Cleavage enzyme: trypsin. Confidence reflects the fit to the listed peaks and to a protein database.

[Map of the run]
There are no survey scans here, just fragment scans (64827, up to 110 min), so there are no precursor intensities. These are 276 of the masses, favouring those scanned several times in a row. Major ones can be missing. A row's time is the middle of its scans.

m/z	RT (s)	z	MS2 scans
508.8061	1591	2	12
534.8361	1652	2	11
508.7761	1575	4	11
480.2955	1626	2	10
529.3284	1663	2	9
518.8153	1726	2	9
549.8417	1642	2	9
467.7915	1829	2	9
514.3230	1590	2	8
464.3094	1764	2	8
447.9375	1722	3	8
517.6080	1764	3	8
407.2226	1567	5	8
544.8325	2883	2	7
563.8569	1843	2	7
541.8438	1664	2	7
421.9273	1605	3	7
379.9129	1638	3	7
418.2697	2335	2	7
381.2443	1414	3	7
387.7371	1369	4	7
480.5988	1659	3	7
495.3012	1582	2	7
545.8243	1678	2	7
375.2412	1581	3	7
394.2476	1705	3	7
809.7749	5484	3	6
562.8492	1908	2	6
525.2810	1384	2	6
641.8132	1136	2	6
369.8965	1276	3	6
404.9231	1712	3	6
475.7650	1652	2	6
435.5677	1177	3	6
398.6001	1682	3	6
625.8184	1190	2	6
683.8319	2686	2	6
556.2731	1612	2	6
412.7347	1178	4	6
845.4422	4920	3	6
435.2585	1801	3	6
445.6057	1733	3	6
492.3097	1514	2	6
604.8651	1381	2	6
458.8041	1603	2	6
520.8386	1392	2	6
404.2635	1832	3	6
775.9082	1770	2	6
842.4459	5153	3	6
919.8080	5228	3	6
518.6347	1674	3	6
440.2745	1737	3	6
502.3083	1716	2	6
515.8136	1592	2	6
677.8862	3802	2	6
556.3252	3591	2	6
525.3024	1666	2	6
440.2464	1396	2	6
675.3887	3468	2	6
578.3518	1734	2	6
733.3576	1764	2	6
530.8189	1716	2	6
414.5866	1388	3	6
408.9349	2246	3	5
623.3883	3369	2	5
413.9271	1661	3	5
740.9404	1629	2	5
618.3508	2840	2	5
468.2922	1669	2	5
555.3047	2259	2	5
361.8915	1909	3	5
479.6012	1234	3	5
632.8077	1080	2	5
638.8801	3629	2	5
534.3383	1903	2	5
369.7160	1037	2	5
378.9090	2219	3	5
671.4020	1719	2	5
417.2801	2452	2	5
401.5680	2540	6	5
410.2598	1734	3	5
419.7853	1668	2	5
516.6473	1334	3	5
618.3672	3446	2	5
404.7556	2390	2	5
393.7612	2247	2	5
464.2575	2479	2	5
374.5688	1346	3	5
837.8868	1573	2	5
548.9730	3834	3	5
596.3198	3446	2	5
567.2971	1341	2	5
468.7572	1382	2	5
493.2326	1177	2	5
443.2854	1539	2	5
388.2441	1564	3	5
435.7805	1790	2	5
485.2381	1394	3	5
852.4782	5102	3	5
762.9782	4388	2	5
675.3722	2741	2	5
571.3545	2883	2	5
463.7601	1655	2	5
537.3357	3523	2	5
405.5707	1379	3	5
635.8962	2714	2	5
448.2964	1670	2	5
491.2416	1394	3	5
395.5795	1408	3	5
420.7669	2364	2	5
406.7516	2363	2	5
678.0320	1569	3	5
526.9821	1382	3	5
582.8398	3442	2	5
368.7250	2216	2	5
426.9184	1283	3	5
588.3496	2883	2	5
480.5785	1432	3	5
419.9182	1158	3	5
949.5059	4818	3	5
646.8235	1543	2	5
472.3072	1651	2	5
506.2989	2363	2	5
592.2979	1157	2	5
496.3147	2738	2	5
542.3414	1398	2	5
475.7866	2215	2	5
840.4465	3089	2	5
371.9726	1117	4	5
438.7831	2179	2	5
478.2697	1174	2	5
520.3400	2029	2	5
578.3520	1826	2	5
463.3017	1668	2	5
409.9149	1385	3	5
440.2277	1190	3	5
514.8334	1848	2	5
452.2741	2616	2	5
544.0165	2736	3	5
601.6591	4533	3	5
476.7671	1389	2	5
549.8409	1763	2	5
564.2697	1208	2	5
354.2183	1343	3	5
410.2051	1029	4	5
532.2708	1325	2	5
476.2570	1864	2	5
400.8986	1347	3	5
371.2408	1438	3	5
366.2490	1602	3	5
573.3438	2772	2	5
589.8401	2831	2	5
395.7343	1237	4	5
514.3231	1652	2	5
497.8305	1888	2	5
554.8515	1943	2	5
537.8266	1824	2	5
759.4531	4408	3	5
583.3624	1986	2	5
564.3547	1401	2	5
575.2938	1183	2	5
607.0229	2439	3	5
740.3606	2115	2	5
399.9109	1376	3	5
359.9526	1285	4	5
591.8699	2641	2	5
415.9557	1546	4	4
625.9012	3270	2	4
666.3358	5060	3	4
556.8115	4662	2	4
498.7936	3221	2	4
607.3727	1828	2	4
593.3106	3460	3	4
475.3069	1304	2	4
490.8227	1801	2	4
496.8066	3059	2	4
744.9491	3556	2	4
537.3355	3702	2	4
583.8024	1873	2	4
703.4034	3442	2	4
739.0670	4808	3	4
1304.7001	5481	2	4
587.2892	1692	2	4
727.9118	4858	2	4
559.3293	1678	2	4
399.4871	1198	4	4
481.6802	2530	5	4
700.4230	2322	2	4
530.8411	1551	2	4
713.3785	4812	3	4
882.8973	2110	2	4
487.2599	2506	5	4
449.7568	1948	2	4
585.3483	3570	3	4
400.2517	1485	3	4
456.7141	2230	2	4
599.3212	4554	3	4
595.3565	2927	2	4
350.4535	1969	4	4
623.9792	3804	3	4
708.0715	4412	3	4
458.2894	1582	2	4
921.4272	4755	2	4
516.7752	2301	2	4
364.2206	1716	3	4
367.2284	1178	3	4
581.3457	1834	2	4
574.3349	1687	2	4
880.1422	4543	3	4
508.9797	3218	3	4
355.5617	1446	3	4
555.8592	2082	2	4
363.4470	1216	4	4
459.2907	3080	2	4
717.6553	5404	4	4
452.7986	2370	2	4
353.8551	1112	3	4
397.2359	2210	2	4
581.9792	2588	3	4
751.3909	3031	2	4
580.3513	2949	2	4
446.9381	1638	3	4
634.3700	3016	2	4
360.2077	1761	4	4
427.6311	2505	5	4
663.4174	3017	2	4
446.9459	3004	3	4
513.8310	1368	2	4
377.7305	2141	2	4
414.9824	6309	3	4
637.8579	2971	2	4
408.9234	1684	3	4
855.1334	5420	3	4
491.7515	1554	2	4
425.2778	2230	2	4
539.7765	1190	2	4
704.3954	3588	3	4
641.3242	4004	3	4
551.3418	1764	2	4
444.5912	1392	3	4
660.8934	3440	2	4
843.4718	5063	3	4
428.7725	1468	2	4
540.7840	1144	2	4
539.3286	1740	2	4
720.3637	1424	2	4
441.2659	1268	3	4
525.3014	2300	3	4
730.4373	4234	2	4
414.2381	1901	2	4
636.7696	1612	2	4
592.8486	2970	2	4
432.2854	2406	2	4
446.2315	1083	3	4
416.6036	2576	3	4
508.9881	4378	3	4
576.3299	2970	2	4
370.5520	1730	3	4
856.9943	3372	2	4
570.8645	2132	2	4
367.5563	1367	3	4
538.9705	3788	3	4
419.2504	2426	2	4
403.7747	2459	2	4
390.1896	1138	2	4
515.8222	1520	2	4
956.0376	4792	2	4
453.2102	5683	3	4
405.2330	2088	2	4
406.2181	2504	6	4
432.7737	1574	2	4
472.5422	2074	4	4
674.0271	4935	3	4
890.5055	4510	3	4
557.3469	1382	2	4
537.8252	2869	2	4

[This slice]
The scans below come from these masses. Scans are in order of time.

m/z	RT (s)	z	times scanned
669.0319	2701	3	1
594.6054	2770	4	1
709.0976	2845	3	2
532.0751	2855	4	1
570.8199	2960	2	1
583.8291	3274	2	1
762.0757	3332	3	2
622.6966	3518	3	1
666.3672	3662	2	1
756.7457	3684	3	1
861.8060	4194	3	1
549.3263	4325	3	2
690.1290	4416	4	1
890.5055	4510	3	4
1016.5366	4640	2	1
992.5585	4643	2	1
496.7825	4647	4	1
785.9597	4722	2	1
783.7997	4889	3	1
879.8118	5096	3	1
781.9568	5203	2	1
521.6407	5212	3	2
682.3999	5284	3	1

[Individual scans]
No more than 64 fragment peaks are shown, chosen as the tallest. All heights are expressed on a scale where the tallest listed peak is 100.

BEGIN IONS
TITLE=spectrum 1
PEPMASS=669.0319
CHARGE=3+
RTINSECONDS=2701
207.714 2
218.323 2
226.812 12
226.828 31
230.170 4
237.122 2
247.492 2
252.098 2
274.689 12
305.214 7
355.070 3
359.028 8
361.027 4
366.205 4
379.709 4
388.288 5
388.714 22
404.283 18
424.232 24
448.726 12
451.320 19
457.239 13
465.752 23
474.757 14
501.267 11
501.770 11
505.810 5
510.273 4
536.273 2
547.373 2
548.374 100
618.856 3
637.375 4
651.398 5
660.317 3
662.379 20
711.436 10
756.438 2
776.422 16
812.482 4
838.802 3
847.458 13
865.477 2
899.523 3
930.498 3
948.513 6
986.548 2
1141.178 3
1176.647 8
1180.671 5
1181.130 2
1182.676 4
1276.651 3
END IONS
Likeliest peptide: [TMTpro]-VSGNNATASSTYPK[TMTpro]
Conf.: 0.99
Fragment ions: 274.689 [y2++]; 305.214 [tag ion]; 404.283 [b1]; 451.320 [y1]; 548.374 [y2]; 662.379 [b4]; 711.436 [y3]; 776.422 [b5]; 812.482 [y4]; 847.458 [b6]; 899.523 [y5]; 930.498 [b7-H2O]; 948.513 [b7]; 986.548 [y6]; 1276.651 [b11-H2O]

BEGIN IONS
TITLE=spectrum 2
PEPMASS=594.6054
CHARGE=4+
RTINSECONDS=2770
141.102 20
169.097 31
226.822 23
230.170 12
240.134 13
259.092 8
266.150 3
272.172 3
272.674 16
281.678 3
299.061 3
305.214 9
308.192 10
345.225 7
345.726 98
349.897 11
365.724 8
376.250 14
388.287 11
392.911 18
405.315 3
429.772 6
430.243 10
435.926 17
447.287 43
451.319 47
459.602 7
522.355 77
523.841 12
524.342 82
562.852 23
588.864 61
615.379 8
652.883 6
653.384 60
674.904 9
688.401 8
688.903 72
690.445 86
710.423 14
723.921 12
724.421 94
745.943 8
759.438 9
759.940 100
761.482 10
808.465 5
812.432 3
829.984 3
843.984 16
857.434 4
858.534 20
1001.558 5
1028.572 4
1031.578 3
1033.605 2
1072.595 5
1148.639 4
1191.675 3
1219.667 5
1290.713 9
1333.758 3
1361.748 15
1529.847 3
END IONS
Likeliest peptide: no peptide assigned

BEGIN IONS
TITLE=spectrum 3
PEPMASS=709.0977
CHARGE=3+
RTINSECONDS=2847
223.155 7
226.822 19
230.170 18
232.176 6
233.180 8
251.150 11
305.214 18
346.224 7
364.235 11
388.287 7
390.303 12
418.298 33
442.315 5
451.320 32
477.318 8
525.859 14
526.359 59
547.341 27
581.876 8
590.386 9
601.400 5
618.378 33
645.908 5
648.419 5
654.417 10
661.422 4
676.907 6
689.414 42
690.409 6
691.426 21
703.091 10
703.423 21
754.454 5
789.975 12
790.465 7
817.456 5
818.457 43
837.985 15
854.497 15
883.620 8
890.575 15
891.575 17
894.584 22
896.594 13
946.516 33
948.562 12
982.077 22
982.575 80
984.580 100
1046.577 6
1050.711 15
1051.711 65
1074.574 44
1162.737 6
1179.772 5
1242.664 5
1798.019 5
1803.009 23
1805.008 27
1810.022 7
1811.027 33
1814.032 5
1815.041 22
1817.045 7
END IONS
Likeliest peptide: [TMTpro]-IEAAEQQPAK[TMTpro]K[TMTpro]
Conf.: 0.99
Fragment ions: 305.214 [tag ion]; 390.303 [a1]; 418.298 [b1]; 442.315 [y2++]; 451.320 [y1]; 526.359 [y4++]; 547.341 [b2]; 581.876 [y5-NH3++]; 590.386 [y5++]; 601.400 [internal PAK[TMTpro]]; 618.378 [b3]; 645.908 [y6-NH3++]; 654.417 [y6++]; 661.422 [a4]; 689.414 [b4]; 703.091 [p-H2O+++]; 703.423 [p-NH3+++]; 754.454 [y8++]; 789.975 [y9++]; 790.465 [a5]; 818.457 [b5]; 837.985 [b10++]; 854.497 [y10++]; 883.620 [y2]; 946.516 [b6]; 1046.577 [a7]; 1051.711 [y4]; 1074.574 [b7]; 1162.737 [y5-NH3]; 1179.772 [y5]; 1242.664 [b9]

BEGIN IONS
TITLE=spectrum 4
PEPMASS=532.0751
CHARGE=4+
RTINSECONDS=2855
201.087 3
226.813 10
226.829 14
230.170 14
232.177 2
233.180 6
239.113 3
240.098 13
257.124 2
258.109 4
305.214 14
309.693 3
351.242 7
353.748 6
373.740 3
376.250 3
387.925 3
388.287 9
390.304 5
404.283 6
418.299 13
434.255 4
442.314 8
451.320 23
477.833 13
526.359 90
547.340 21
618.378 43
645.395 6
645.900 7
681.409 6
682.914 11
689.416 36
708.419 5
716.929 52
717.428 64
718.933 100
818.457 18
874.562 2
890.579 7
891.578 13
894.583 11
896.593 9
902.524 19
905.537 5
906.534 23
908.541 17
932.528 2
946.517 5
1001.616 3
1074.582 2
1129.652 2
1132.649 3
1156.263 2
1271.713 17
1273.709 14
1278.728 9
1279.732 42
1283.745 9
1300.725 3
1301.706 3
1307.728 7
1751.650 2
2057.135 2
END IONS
The same neutral mass as scan 3, in a different charge state and at about the same time. The peaks in common include that scan's b3, b4, b5, b6, b7, y1, y2++ and y4++.
Likeliest peptide: [TMTpro]-IEAAEQQPAK[TMTpro]K[TMTpro]
Conf.: 0.99
Fragment ions: 201.087 [internal EA]; 240.098 [internal EQ-H2O]; 257.124 [internal QQ]; 258.109 [internal EQ]; 305.214 [tag ion]; 351.242 [y4+++]; 390.304 [a1]; 418.299 [b1]; 442.314 [y2++]; 451.320 [y1]; 477.833 [y3++]; 526.359 [y4++]; 547.340 [b2]; 618.378 [b3]; 645.900 [y6-NH3++]; 689.416 [b4]; 718.933 [y7++]; 818.457 [b5]; 946.517 [b6]; 1074.582 [b7]

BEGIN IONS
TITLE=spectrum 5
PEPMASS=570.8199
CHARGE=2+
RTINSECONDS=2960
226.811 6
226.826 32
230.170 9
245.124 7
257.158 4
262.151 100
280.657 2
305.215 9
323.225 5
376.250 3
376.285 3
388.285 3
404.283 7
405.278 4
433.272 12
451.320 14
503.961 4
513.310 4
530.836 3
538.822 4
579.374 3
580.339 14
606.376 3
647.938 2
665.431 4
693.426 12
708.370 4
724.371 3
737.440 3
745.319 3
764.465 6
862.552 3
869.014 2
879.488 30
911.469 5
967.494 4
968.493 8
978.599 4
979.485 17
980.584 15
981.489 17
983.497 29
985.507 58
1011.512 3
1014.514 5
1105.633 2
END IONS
Likeliest peptide: [TMTpro]-QFLADSR
Conf.: 0.90
Fragment ions: 245.124 [y2-NH3]; 262.151 [y2]; 305.215 [tag ion]; 405.278 [a1]; 433.272 [b1]; 580.339 [b2]; 665.431 [a3]; 693.426 [b3]; 708.370 [y6]; 764.465 [b4]; 879.488 [b5]

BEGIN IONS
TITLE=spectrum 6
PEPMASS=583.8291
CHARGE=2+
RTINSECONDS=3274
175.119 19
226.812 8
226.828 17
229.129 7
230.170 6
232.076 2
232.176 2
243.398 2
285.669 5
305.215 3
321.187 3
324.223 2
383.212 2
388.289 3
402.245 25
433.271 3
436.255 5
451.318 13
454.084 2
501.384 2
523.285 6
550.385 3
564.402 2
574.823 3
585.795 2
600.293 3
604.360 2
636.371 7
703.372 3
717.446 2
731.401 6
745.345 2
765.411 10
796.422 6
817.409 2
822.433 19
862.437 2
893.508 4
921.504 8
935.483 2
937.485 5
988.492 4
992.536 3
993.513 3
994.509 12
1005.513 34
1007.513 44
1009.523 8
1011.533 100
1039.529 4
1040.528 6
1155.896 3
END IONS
Likeliest peptide: [TMTpro]-MSLEGVAR
Conf.: 0.99
Fragment ions: 175.119 [y1]; 229.129 [y2-NH3]; 305.215 [tag ion]; 402.245 [y4]; 436.255 [b1]; 523.285 [b2]; 574.823 [p-H2O++]; 636.371 [b3]; 731.401 [y7]; 765.411 [b4]; 822.433 [b5]; 893.508 [a6]; 921.504 [b6]; 992.536 [b7]

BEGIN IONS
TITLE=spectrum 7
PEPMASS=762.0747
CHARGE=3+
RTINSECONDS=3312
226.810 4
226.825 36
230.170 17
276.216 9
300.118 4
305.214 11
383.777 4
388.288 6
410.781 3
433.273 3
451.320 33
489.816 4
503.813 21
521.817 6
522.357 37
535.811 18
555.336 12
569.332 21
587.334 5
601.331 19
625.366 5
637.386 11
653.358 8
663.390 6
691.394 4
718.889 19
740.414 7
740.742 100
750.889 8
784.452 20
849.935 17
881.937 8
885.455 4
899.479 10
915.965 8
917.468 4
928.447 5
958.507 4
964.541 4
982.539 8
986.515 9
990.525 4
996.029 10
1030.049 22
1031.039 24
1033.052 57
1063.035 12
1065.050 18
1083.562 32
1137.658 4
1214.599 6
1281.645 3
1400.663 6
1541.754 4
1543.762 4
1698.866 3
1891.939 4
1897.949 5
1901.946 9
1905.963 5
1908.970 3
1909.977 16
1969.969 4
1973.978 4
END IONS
Likeliest peptide: [TMTpro]-M[Oxidation]K[TMTpro]GEMPSDFDAK[TMTpro]
Conf.: 0.99
Fragment ions: 300.118 [internal PSD]; 305.214 [tag ion]; 451.320 [y1]; 522.357 [y2]; 535.811 [b4++]; 601.331 [b5++]; 637.386 [y3]; 740.742 [p-CH4SO+++]; 750.889 [b8++]; 784.452 [y4]; 881.937 [b10++]; 899.479 [y5]; 986.515 [y6]; 1083.562 [y7]; 1137.658 [b5-CH4SO]; 1214.599 [y8]; 1400.663 [y10]; 1698.866 [b10-CH4SO]

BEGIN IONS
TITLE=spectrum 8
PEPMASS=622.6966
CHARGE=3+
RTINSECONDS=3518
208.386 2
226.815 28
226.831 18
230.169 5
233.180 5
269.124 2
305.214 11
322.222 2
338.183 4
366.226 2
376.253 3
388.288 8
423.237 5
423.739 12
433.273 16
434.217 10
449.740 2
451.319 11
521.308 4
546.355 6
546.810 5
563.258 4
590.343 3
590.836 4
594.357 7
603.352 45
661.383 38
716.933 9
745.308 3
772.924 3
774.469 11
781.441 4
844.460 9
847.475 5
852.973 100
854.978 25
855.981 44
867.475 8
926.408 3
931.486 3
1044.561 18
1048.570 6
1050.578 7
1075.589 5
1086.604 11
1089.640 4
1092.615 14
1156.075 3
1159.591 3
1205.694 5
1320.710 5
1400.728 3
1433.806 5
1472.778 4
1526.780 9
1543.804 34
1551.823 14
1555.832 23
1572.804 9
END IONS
Likeliest peptide: [TMTpro]-QIDLPK[TMTpro]EMQR
Conf.: 0.99
Fragment ions: 305.214 [tag ion]; 433.273 [b1]; 434.217 [y3]; 546.355 [b2]; 546.810 [y6++]; 563.258 [y4]; 603.352 [y7++]; 661.383 [b3]; 716.933 [b7++]; 774.469 [b4]; 1075.589 [y6-NH3]; 1092.615 [y6]; 1205.694 [y7]; 1320.710 [y8]; 1433.806 [y9]

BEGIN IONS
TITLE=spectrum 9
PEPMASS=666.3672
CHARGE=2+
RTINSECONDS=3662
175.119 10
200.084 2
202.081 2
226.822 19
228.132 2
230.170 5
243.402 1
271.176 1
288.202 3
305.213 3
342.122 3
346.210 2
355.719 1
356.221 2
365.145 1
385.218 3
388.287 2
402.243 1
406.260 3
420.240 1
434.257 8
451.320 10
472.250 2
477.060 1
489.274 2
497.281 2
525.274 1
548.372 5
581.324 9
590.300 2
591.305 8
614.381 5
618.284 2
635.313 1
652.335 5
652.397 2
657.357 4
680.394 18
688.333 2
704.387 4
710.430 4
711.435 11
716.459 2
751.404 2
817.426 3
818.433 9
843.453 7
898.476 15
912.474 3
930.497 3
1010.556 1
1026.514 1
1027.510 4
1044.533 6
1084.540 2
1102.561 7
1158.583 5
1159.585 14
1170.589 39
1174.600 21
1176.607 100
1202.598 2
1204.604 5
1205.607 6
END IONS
Likeliest peptide: [TMTpro]-EFVYSNLR
Conf.: 0.99
Fragment ions: 175.119 [y1]; 271.176 [y2-NH3]; 288.202 [y2]; 305.213 [tag ion]; 365.145 [internal YSN]; 385.218 [y3-NH3]; 402.243 [y3]; 406.260 [a1]; 434.257 [b1]; 472.250 [y4-NH3]; 489.274 [y4]; 581.324 [b2]; 635.313 [y5-NH3]; 652.335 [y5]; 652.397 [a3]; 657.357 [p-H2O++]; 680.394 [b3]; 751.404 [y6]; 843.453 [b4]; 898.476 [y7]; 912.474 [b5-H2O]; 930.497 [b5]; 1026.514 [b6-H2O]; 1027.510 [b6-NH3]; 1044.533 [b6]
Further peaks fit a co-eluting peptide: [TMTpro]-DGNLNLTGQAPYK[TMTpro], 3+, precursor 667.04. Ions: 451.320 [y1]; 591.305 [b3]; 614.381 [y2]; 704.387 [b4]; 711.435 [y3]; 818.433 [b5]

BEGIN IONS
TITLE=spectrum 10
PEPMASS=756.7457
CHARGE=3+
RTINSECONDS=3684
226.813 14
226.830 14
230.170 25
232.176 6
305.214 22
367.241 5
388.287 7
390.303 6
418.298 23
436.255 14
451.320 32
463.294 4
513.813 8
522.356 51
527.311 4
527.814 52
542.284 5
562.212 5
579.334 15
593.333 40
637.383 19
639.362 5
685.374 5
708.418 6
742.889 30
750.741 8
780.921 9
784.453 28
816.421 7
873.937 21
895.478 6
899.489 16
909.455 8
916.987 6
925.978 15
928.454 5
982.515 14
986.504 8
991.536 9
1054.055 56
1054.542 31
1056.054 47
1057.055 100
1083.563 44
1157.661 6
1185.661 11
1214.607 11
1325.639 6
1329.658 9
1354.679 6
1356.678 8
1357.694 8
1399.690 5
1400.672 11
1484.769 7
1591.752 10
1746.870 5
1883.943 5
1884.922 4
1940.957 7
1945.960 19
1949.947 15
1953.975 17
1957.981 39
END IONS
Against scan 7, the neutral mass is about 15.99 Da lighter. Recurring here: that scan's y1, y2, y3, y4, y6, y7, y8 and y10. Moved by the same mass, divided by the ion's charge: that scan's b4++ to 527.814, b5++ to 593.333, b8++ to 742.889, b10++ to 873.937.
Likeliest peptide: [TMTpro]-MK[TMTpro]GEMPSDFDAK[TMTpro]
Conf.: 0.99
Fragment ions: 305.214 [tag ion]; 436.255 [b1]; 451.320 [y1]; 463.294 [b3++]; 522.356 [y2]; 527.814 [b4++]; 542.284 [y7++]; 562.212 [internal PSDFD]; 593.333 [b5++]; 637.383 [y3]; 685.374 [b7++]; 742.889 [b8++]; 750.741 [p-H2O+++]; 784.453 [y4]; 816.421 [b9++]; 873.937 [b10++]; 909.455 [b11++]; 916.987 [y11++]; 986.504 [y6]; 1083.563 [y7]; 1157.661 [a5]; 1185.661 [b5]; 1214.607 [y8]; 1325.639 [y9-H2O]; 1400.672 [y10]; 1484.769 [b8]; 1746.870 [b10]

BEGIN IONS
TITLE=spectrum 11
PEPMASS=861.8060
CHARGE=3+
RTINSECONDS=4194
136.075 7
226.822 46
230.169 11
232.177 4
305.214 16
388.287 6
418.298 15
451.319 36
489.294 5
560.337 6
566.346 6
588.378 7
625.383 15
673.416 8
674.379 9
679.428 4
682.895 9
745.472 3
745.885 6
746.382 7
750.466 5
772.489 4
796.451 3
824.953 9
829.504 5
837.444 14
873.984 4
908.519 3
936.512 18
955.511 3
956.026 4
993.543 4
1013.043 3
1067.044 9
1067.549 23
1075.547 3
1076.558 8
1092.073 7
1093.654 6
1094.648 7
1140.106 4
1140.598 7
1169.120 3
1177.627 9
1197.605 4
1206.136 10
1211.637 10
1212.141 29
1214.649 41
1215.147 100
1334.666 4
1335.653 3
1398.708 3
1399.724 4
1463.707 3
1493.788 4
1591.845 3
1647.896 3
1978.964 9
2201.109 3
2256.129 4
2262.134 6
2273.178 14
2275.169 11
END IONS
Likeliest peptide: [TMTpro]-PSANYVGPEDRPFVALDK[TMTpro]
Conf.: 0.99
Fragment ions: 136.075 [Y immonium]; 305.214 [tag ion]; 451.319 [y1]; 489.294 [b2]; 560.337 [b3]; 566.346 [y2]; 625.383 [y8++]; 674.379 [b4]; 679.428 [y3]; 682.895 [y9++]; 745.885 [b11++]; 746.382 [b11++ 13C]; 750.466 [y4]; 837.444 [b5]; 873.984 [y13++]; 908.519 [a6]; 936.512 [b6]; 955.511 [y14++]; 993.543 [b7]; 1067.044 [b17++]; 1093.654 [y7]; 1094.648 [y7 13C]; 1334.666 [b10]; 1647.896 [y12]

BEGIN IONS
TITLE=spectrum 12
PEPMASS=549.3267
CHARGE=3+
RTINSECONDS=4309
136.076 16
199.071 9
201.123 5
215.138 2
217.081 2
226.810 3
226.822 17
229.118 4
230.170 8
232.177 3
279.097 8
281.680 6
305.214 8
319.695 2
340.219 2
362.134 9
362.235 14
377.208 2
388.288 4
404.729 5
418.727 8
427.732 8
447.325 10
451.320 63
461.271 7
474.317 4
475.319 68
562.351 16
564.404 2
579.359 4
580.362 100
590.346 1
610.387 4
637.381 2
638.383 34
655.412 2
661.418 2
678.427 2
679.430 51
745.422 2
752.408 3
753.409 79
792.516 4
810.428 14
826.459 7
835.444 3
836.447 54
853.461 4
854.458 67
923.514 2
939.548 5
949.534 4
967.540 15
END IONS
Likeliest peptide: [TMTpro]-GIYDTLVEK[TMTpro]
Conf.: 0.99
Fragment ions: 136.076 [Y immonium]; 199.071 [internal DT-H2O]; 201.123 [internal VE-CO]; 215.138 [internal TL]; 217.081 [internal DT]; 229.118 [internal VE]; 279.097 [internal YD]; 281.680 [y2-H2O++]; 305.214 [tag ion]; 340.219 [y3++]; 362.235 [b1]; 447.325 [a2]; 451.320 [y1]; 475.319 [b2]; 562.351 [y2-H2O]; 580.362 [y2]; 610.387 [a3]; 638.383 [b3]; 661.418 [y3-H2O]; 679.430 [y3]; 753.409 [b4]; 792.516 [y4]; 826.459 [a5]; 836.447 [b5-H2O]; 854.458 [b5]; 939.548 [a6]; 949.534 [b6-H2O]; 967.540 [b6]

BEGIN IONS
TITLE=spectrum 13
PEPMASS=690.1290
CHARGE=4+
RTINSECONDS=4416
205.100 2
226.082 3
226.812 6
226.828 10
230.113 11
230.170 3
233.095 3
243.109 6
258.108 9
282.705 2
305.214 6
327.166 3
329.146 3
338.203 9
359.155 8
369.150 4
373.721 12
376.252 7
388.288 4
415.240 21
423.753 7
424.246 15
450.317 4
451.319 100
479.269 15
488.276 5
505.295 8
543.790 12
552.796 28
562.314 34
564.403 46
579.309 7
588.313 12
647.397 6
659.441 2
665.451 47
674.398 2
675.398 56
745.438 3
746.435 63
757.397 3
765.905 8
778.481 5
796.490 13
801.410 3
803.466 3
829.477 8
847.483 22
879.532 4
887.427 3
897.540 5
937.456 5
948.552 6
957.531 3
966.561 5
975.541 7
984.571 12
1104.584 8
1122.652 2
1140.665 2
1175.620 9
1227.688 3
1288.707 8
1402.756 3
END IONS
Likeliest peptide: [TMTpro]-AEGLATQEALNQSGVSTMTLK[TMTpro]
Conf.: 0.99
Fragment ions: 205.100 [internal TM-CO]; 230.113 [internal TQ]; 233.095 [internal TM]; 243.109 [internal NQ]; 258.108 [internal QE]; 282.705 [y2++]; 305.214 [tag ion]; 329.146 [internal QEA]; 359.155 [internal TQE]; 376.252 [b1]; 451.319 [y1]; 505.295 [b2]; 562.314 [b3]; 564.403 [y2]; 665.451 [y3]; 675.398 [b4]; 746.435 [b5]; 778.481 [y4-H2O]; 796.490 [y4]; 829.477 [b6-H2O]; 847.483 [b6]; 879.532 [y5-H2O]; 897.540 [y5]; 957.531 [b7-H2O]; 966.561 [y6-H2O]; 975.541 [b7]; 984.571 [y6]; 1104.584 [b8]; 1122.652 [y8-H2O]; 1140.665 [y8]; 1175.620 [b9]; 1227.688 [y9]; 1288.707 [b10]; 1402.756 [b11]

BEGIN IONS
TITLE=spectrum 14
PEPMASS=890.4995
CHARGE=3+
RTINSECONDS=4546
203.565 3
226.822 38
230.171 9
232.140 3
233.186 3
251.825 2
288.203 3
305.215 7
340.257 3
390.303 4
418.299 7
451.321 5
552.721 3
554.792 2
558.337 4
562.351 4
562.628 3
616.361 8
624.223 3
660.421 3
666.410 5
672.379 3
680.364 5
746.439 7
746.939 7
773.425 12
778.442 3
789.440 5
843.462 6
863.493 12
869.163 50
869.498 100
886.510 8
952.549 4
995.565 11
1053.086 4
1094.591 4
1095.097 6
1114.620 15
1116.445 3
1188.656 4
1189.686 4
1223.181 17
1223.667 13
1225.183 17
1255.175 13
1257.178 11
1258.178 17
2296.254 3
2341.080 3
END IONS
Likeliest peptide: [TMTpro]-LM[Oxidation]DSIAK[TMTpro]GDEVLTNGGLVGR
Conf.: 0.90
Fragment ions: 232.140 [y2]; 305.215 [tag ion]; 390.303 [a1]; 418.299 [b1]; 558.337 [y6]; 616.361 [b3-CH4SO]; 672.379 [y7]; 680.364 [b3]; 773.425 [y8]; 778.442 [b9++]; 869.163 [p-CH4SO+++]; 869.498 [y9-NH3]; 886.510 [y9]; 995.565 [y17++]; 1053.086 [y18++]; 1114.620 [y11]

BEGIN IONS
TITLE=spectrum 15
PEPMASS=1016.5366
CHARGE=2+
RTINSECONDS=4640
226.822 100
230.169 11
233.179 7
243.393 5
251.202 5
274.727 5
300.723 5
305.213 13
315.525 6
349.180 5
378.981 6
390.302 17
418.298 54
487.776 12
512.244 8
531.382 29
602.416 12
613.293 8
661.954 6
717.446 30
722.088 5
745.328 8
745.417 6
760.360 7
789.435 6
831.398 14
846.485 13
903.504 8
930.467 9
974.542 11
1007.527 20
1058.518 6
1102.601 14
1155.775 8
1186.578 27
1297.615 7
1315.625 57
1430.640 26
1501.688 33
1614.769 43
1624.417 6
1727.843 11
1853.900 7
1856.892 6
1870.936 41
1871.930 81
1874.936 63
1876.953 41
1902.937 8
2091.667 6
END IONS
Likeliest peptide: [TMTpro]-LLADEGAQVAFTYSSR
Conf.: 0.99
Fragment ions: 305.213 [tag ion]; 349.180 [y3]; 390.302 [a1]; 418.298 [b1]; 512.244 [y4]; 531.382 [b2]; 602.416 [b3]; 613.293 [y5]; 717.446 [b4]; 760.360 [y6]; 831.398 [y7]; 846.485 [b5]; 903.504 [b6]; 930.467 [y8]; 974.542 [b7]; 1007.527 [p-H2O++]; 1058.518 [y9]; 1102.601 [b8]; 1186.578 [y11]; 1297.615 [y12-H2O]; 1315.625 [y12]; 1430.640 [y13]; 1501.688 [y14]; 1614.769 [y15]

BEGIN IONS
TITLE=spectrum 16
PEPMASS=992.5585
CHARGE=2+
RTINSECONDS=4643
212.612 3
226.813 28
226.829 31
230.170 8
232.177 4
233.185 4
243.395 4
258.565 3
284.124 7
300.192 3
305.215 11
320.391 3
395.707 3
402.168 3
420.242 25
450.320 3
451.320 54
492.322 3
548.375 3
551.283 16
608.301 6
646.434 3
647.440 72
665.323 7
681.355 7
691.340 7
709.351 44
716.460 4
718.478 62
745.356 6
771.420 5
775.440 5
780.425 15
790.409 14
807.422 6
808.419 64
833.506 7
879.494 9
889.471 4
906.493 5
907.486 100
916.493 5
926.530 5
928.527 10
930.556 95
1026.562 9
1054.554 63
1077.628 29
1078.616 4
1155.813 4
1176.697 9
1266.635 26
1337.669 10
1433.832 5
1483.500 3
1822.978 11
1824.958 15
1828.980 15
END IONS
Likeliest peptide: [TMTpro]-DMGTVVFPDAPVK[TMTpro]
Conf.: 0.99
Fragment ions: 284.124 [internal PDA]; 300.192 [internal TVV]; 305.215 [tag ion]; 420.242 [b1]; 451.320 [y1]; 551.283 [b2]; 608.301 [b3]; 647.440 [y3]; 681.355 [a4]; 691.340 [b4-H2O]; 709.351 [b4]; 718.478 [y4]; 780.425 [a5]; 790.409 [b5-H2O]; 808.419 [b5]; 833.506 [y5]; 879.494 [a6]; 889.471 [b6-H2O]; 907.486 [b6]; 930.556 [y6]; 1026.562 [a7]; 1054.554 [b7]; 1077.628 [y7]; 1176.697 [y8]; 1266.635 [b9]; 1337.669 [b10]; 1433.832 [y11]

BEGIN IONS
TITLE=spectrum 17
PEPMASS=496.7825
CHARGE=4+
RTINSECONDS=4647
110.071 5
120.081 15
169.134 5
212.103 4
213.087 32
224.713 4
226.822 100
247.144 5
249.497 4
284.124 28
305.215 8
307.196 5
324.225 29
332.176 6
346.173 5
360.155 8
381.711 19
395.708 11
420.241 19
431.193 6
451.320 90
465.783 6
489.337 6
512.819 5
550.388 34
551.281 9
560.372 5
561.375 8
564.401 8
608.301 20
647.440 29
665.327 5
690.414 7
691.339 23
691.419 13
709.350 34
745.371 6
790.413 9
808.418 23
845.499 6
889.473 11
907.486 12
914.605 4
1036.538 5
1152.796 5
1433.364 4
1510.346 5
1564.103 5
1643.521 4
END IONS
The same neutral mass as scan 16, at another charge and at about the same time. Recurring here: scan 16's b1, b2, b3, b4, b5, b6, y1 and y3.
Likeliest peptide: [TMTpro]-DMGTVVFPDAPVK[TMTpro]
Conf.: 0.99
Fragment ions: 120.081 [F immonium]; 213.087 [internal PD]; 247.144 [internal VF]; 284.124 [internal PDA]; 305.215 [tag ion]; 324.225 [y3++]; 360.155 [internal FPD]; 420.241 [b1]; 431.193 [internal FPDA]; 451.320 [y1]; 465.783 [y6++]; 550.388 [y2]; 551.281 [b2]; 608.301 [b3]; 647.440 [y3]; 691.339 [b4-H2O]; 709.350 [b4]; 790.413 [b5-H2O]; 808.418 [b5]; 889.473 [b6-H2O]; 907.486 [b6]; 1036.538 [b7-H2O]

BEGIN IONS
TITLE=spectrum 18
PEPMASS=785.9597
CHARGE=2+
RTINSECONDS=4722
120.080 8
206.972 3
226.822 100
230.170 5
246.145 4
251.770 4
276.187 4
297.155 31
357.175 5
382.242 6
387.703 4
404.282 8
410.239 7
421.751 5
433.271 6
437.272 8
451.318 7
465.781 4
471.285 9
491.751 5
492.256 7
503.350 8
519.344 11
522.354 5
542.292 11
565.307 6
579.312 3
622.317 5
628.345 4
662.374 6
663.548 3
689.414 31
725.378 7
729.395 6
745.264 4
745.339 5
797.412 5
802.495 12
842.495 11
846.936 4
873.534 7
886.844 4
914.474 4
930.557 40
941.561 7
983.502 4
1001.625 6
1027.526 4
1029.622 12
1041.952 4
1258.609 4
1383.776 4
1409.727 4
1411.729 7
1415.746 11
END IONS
Likeliest peptide: [TMTpro]-VVADIAGVPAQIN
Conf.: 0.99
Fragment ions: 246.145 [y2]; 297.155 [internal PAQ]; 357.175 [y3-NH3]; 404.282 [b1]; 410.239 [internal PAQI]; 503.350 [b2]; 542.292 [y5]; 689.414 [b4]; 802.495 [b5]; 873.534 [b6]; 930.557 [b7]; 1001.625 [a8]; 1029.622 [b8]

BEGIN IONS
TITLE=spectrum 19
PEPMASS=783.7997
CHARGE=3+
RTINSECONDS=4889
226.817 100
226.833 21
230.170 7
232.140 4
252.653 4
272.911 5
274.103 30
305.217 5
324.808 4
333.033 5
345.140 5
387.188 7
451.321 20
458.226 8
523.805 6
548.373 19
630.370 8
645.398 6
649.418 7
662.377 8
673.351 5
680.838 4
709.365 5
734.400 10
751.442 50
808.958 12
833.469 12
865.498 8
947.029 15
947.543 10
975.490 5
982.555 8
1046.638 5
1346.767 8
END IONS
Likeliest peptide: [TMTpro]-SGAVDVIVVDSVAALTPK[TMTpro]
Conf.: 0.90
Fragment ions: 305.217 [tag ion]; 451.321 [y1]; 548.373 [y2]; 649.418 [y3]; 734.400 [b5]; 833.469 [b6]

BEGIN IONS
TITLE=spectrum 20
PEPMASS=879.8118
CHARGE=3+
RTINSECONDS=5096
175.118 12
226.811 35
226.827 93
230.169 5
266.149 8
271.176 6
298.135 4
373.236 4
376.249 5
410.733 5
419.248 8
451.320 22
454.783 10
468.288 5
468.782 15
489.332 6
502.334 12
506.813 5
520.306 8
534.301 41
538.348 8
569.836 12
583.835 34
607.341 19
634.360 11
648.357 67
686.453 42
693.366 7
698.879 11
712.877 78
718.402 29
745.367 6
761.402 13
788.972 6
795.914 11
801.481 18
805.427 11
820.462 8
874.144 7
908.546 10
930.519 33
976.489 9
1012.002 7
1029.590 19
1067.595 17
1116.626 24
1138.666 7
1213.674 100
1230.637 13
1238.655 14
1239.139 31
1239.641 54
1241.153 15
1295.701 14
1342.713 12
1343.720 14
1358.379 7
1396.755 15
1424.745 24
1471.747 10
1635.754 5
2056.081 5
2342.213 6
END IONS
Likeliest peptide: [TMTpro]-RFQTVMVEEPSVEDAITILR
Conf.: 0.99
Fragment ions: 175.118 [y1]; 271.176 [y2-NH3]; 410.733 [b4-NH3++]; 419.248 [b4++]; 468.782 [b5++]; 502.334 [y4]; 534.301 [b6++]; 583.835 [b7++]; 607.341 [y11++]; 648.357 [b8++]; 686.453 [y6]; 712.877 [b9++]; 761.402 [b10++]; 795.914 [b11-H2O++]; 801.481 [y7]; 820.462 [b4-NH3]; 930.519 [y8]; 976.489 [b14++]; 1012.002 [b15++]; 1029.590 [y9]; 1067.595 [b6]; 1116.626 [y10]; 1213.674 [y11]; 1295.701 [b8]; 1342.713 [y12]; 1343.720 [y12 13C]; 1396.755 [a9]; 1424.745 [b9]; 1471.747 [y13]

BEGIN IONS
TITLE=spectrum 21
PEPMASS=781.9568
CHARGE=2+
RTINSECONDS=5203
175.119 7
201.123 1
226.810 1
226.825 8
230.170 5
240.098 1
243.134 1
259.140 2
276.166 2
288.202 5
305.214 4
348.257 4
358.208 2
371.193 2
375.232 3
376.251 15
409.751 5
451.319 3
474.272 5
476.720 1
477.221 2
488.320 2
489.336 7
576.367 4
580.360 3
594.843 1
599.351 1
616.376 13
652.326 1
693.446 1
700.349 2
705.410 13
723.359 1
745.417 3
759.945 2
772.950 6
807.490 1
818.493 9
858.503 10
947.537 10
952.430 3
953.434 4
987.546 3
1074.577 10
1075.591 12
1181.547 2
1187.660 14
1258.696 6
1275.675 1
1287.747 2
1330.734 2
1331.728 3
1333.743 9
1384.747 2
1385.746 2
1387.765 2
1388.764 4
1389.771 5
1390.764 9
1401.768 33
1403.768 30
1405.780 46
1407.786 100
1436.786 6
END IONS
Likeliest peptide: [TMTpro]-ALSELEQIVTR
Conf.: 0.99
Fragment ions: 175.119 [y1]; 259.140 [y2-NH3]; 276.166 [y2]; 305.214 [tag ion]; 348.257 [a1]; 358.208 [y3-NH3]; 371.193 [internal LEQ]; 375.232 [y3]; 376.251 [b1]; 488.320 [y4]; 489.336 [b2]; 576.367 [b3]; 599.351 [y5-NH3]; 616.376 [y5]; 705.410 [b4]; 745.417 [y6]; 772.950 [p-H2O++]; 818.493 [b5]; 858.503 [y7]; 947.537 [b6]; 987.546 [y8]; 1074.577 [y9]; 1075.591 [b7]; 1187.660 [y10]; 1287.747 [b9]

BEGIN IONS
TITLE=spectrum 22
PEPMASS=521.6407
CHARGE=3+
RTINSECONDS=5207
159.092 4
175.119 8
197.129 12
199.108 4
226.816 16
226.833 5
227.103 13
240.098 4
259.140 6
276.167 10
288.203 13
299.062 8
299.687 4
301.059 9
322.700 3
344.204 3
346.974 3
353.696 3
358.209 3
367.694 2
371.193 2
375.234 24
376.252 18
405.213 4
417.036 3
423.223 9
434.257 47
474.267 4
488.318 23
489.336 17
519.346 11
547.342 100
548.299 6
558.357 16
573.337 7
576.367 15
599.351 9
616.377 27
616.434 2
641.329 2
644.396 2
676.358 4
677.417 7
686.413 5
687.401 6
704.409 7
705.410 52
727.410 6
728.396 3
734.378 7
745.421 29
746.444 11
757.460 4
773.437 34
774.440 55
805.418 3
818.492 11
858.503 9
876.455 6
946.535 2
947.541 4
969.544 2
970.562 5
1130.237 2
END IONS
Same neutral mass as scan 21, at another charge and at about the same time. Recurring here: scan 21's b6, y1, y2, y3, y4, y5, y6 and y7.
Likeliest peptide: [TMTpro]-ALSELEQIVTR
Conf.: 0.99
Fragment ions: 175.119 [y1]; 259.140 [y2-NH3]; 276.167 [y2]; 299.687 [y5-H2O++]; 358.209 [y3-NH3]; 371.193 [internal LEQ]; 375.234 [y3]; 376.252 [b1]; 488.318 [y4]; 489.336 [b2]; 558.357 [b3-H2O]; 576.367 [b3]; 599.351 [y5-NH3]; 616.377 [y5]; 677.417 [a4]; 687.401 [b4-H2O]; 705.410 [b4]; 727.410 [y6-H2O]; 728.396 [y6-NH3]; 745.421 [y6]; 818.492 [b5]; 858.503 [y7]; 947.541 [b6]; 969.544 [y8-H2O]

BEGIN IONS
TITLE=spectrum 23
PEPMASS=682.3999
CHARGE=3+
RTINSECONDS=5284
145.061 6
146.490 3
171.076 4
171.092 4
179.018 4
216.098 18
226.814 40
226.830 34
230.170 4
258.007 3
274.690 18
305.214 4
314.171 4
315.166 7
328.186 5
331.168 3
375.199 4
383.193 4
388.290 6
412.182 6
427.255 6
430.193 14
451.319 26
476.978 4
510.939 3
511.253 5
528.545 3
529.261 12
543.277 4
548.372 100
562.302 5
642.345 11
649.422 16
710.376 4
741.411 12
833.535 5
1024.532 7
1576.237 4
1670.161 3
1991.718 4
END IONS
Against scan 19, this peptide measures about 304.20 Da lighter. Recurring here: that scan's y1, y2 and y3. Moved by the same mass: scan 19's b5 to 430.193, b6 to 529.261.
Likeliest peptide: SGAVDVIVVDSVAALTPK[TMTpro]
Conf.: 0.99
Fragment ions: 145.061 [b2]; 216.098 [b3]; 274.690 [y2++]; 305.214 [tag ion]; 314.171 [internal VDV]; 315.166 [b4]; 328.186 [internal DVI]; 412.182 [b5-H2O]; 427.255 [internal VDVI]; 430.193 [b5]; 451.319 [y1]; 511.253 [b6-H2O]; 529.261 [b6]; 548.372 [y2]; 642.345 [b7]; 649.422 [y3]; 741.411 [b8]; 833.535 [y5]; 1024.532 [b11-H2O]

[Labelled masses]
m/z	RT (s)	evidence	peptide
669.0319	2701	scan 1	[TMTpro]-VSGNNATASSTYPK[TMTpro]
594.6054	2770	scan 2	unassigned
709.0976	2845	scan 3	[TMTpro]-IEAAEQQPAK[TMTpro]K[TMTpro]
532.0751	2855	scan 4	[TMTpro]-IEAAEQQPAK[TMTpro]K[TMTpro]
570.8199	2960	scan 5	[TMTpro]-QFLADSR
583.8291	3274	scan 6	[TMTpro]-MSLEGVAR
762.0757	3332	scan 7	[TMTpro]-M[Oxidation]K[TMTpro]GEMPSDFDAK[TMTpro]
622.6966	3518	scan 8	[TMTpro]-QIDLPK[TMTpro]EMQR
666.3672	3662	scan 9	[TMTpro]-EFVYSNLR
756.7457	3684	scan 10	[TMTpro]-MK[TMTpro]GEMPSDFDAK[TMTpro]
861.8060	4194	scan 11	[TMTpro]-PSANYVGPEDRPFVALDK[TMTpro]
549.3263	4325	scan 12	[TMTpro]-GIYDTLVEK[TMTpro]
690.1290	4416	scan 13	[TMTpro]-AEGLATQEALNQSGVSTMTLK[TMTpro]
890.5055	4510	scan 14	[TMTpro]-LM[Oxidation]DSIAK[TMTpro]GDEVLTNGGLVGR
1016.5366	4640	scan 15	[TMTpro]-LLADEGAQVAFTYSSR
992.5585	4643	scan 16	[TMTpro]-DMGTVVFPDAPVK[TMTpro]
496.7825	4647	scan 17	[TMTpro]-DMGTVVFPDAPVK[TMTpro]
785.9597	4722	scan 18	[TMTpro]-VVADIAGVPAQIN
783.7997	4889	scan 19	[TMTpro]-SGAVDVIVVDSVAALTPK[TMTpro]
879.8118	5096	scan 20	[TMTpro]-RFQTVMVEEPSVEDAITILR
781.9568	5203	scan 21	[TMTpro]-ALSELEQIVTR
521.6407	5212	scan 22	[TMTpro]-ALSELEQIVTR
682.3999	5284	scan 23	SGAVDVIVVDSVAALTPK[TMTpro]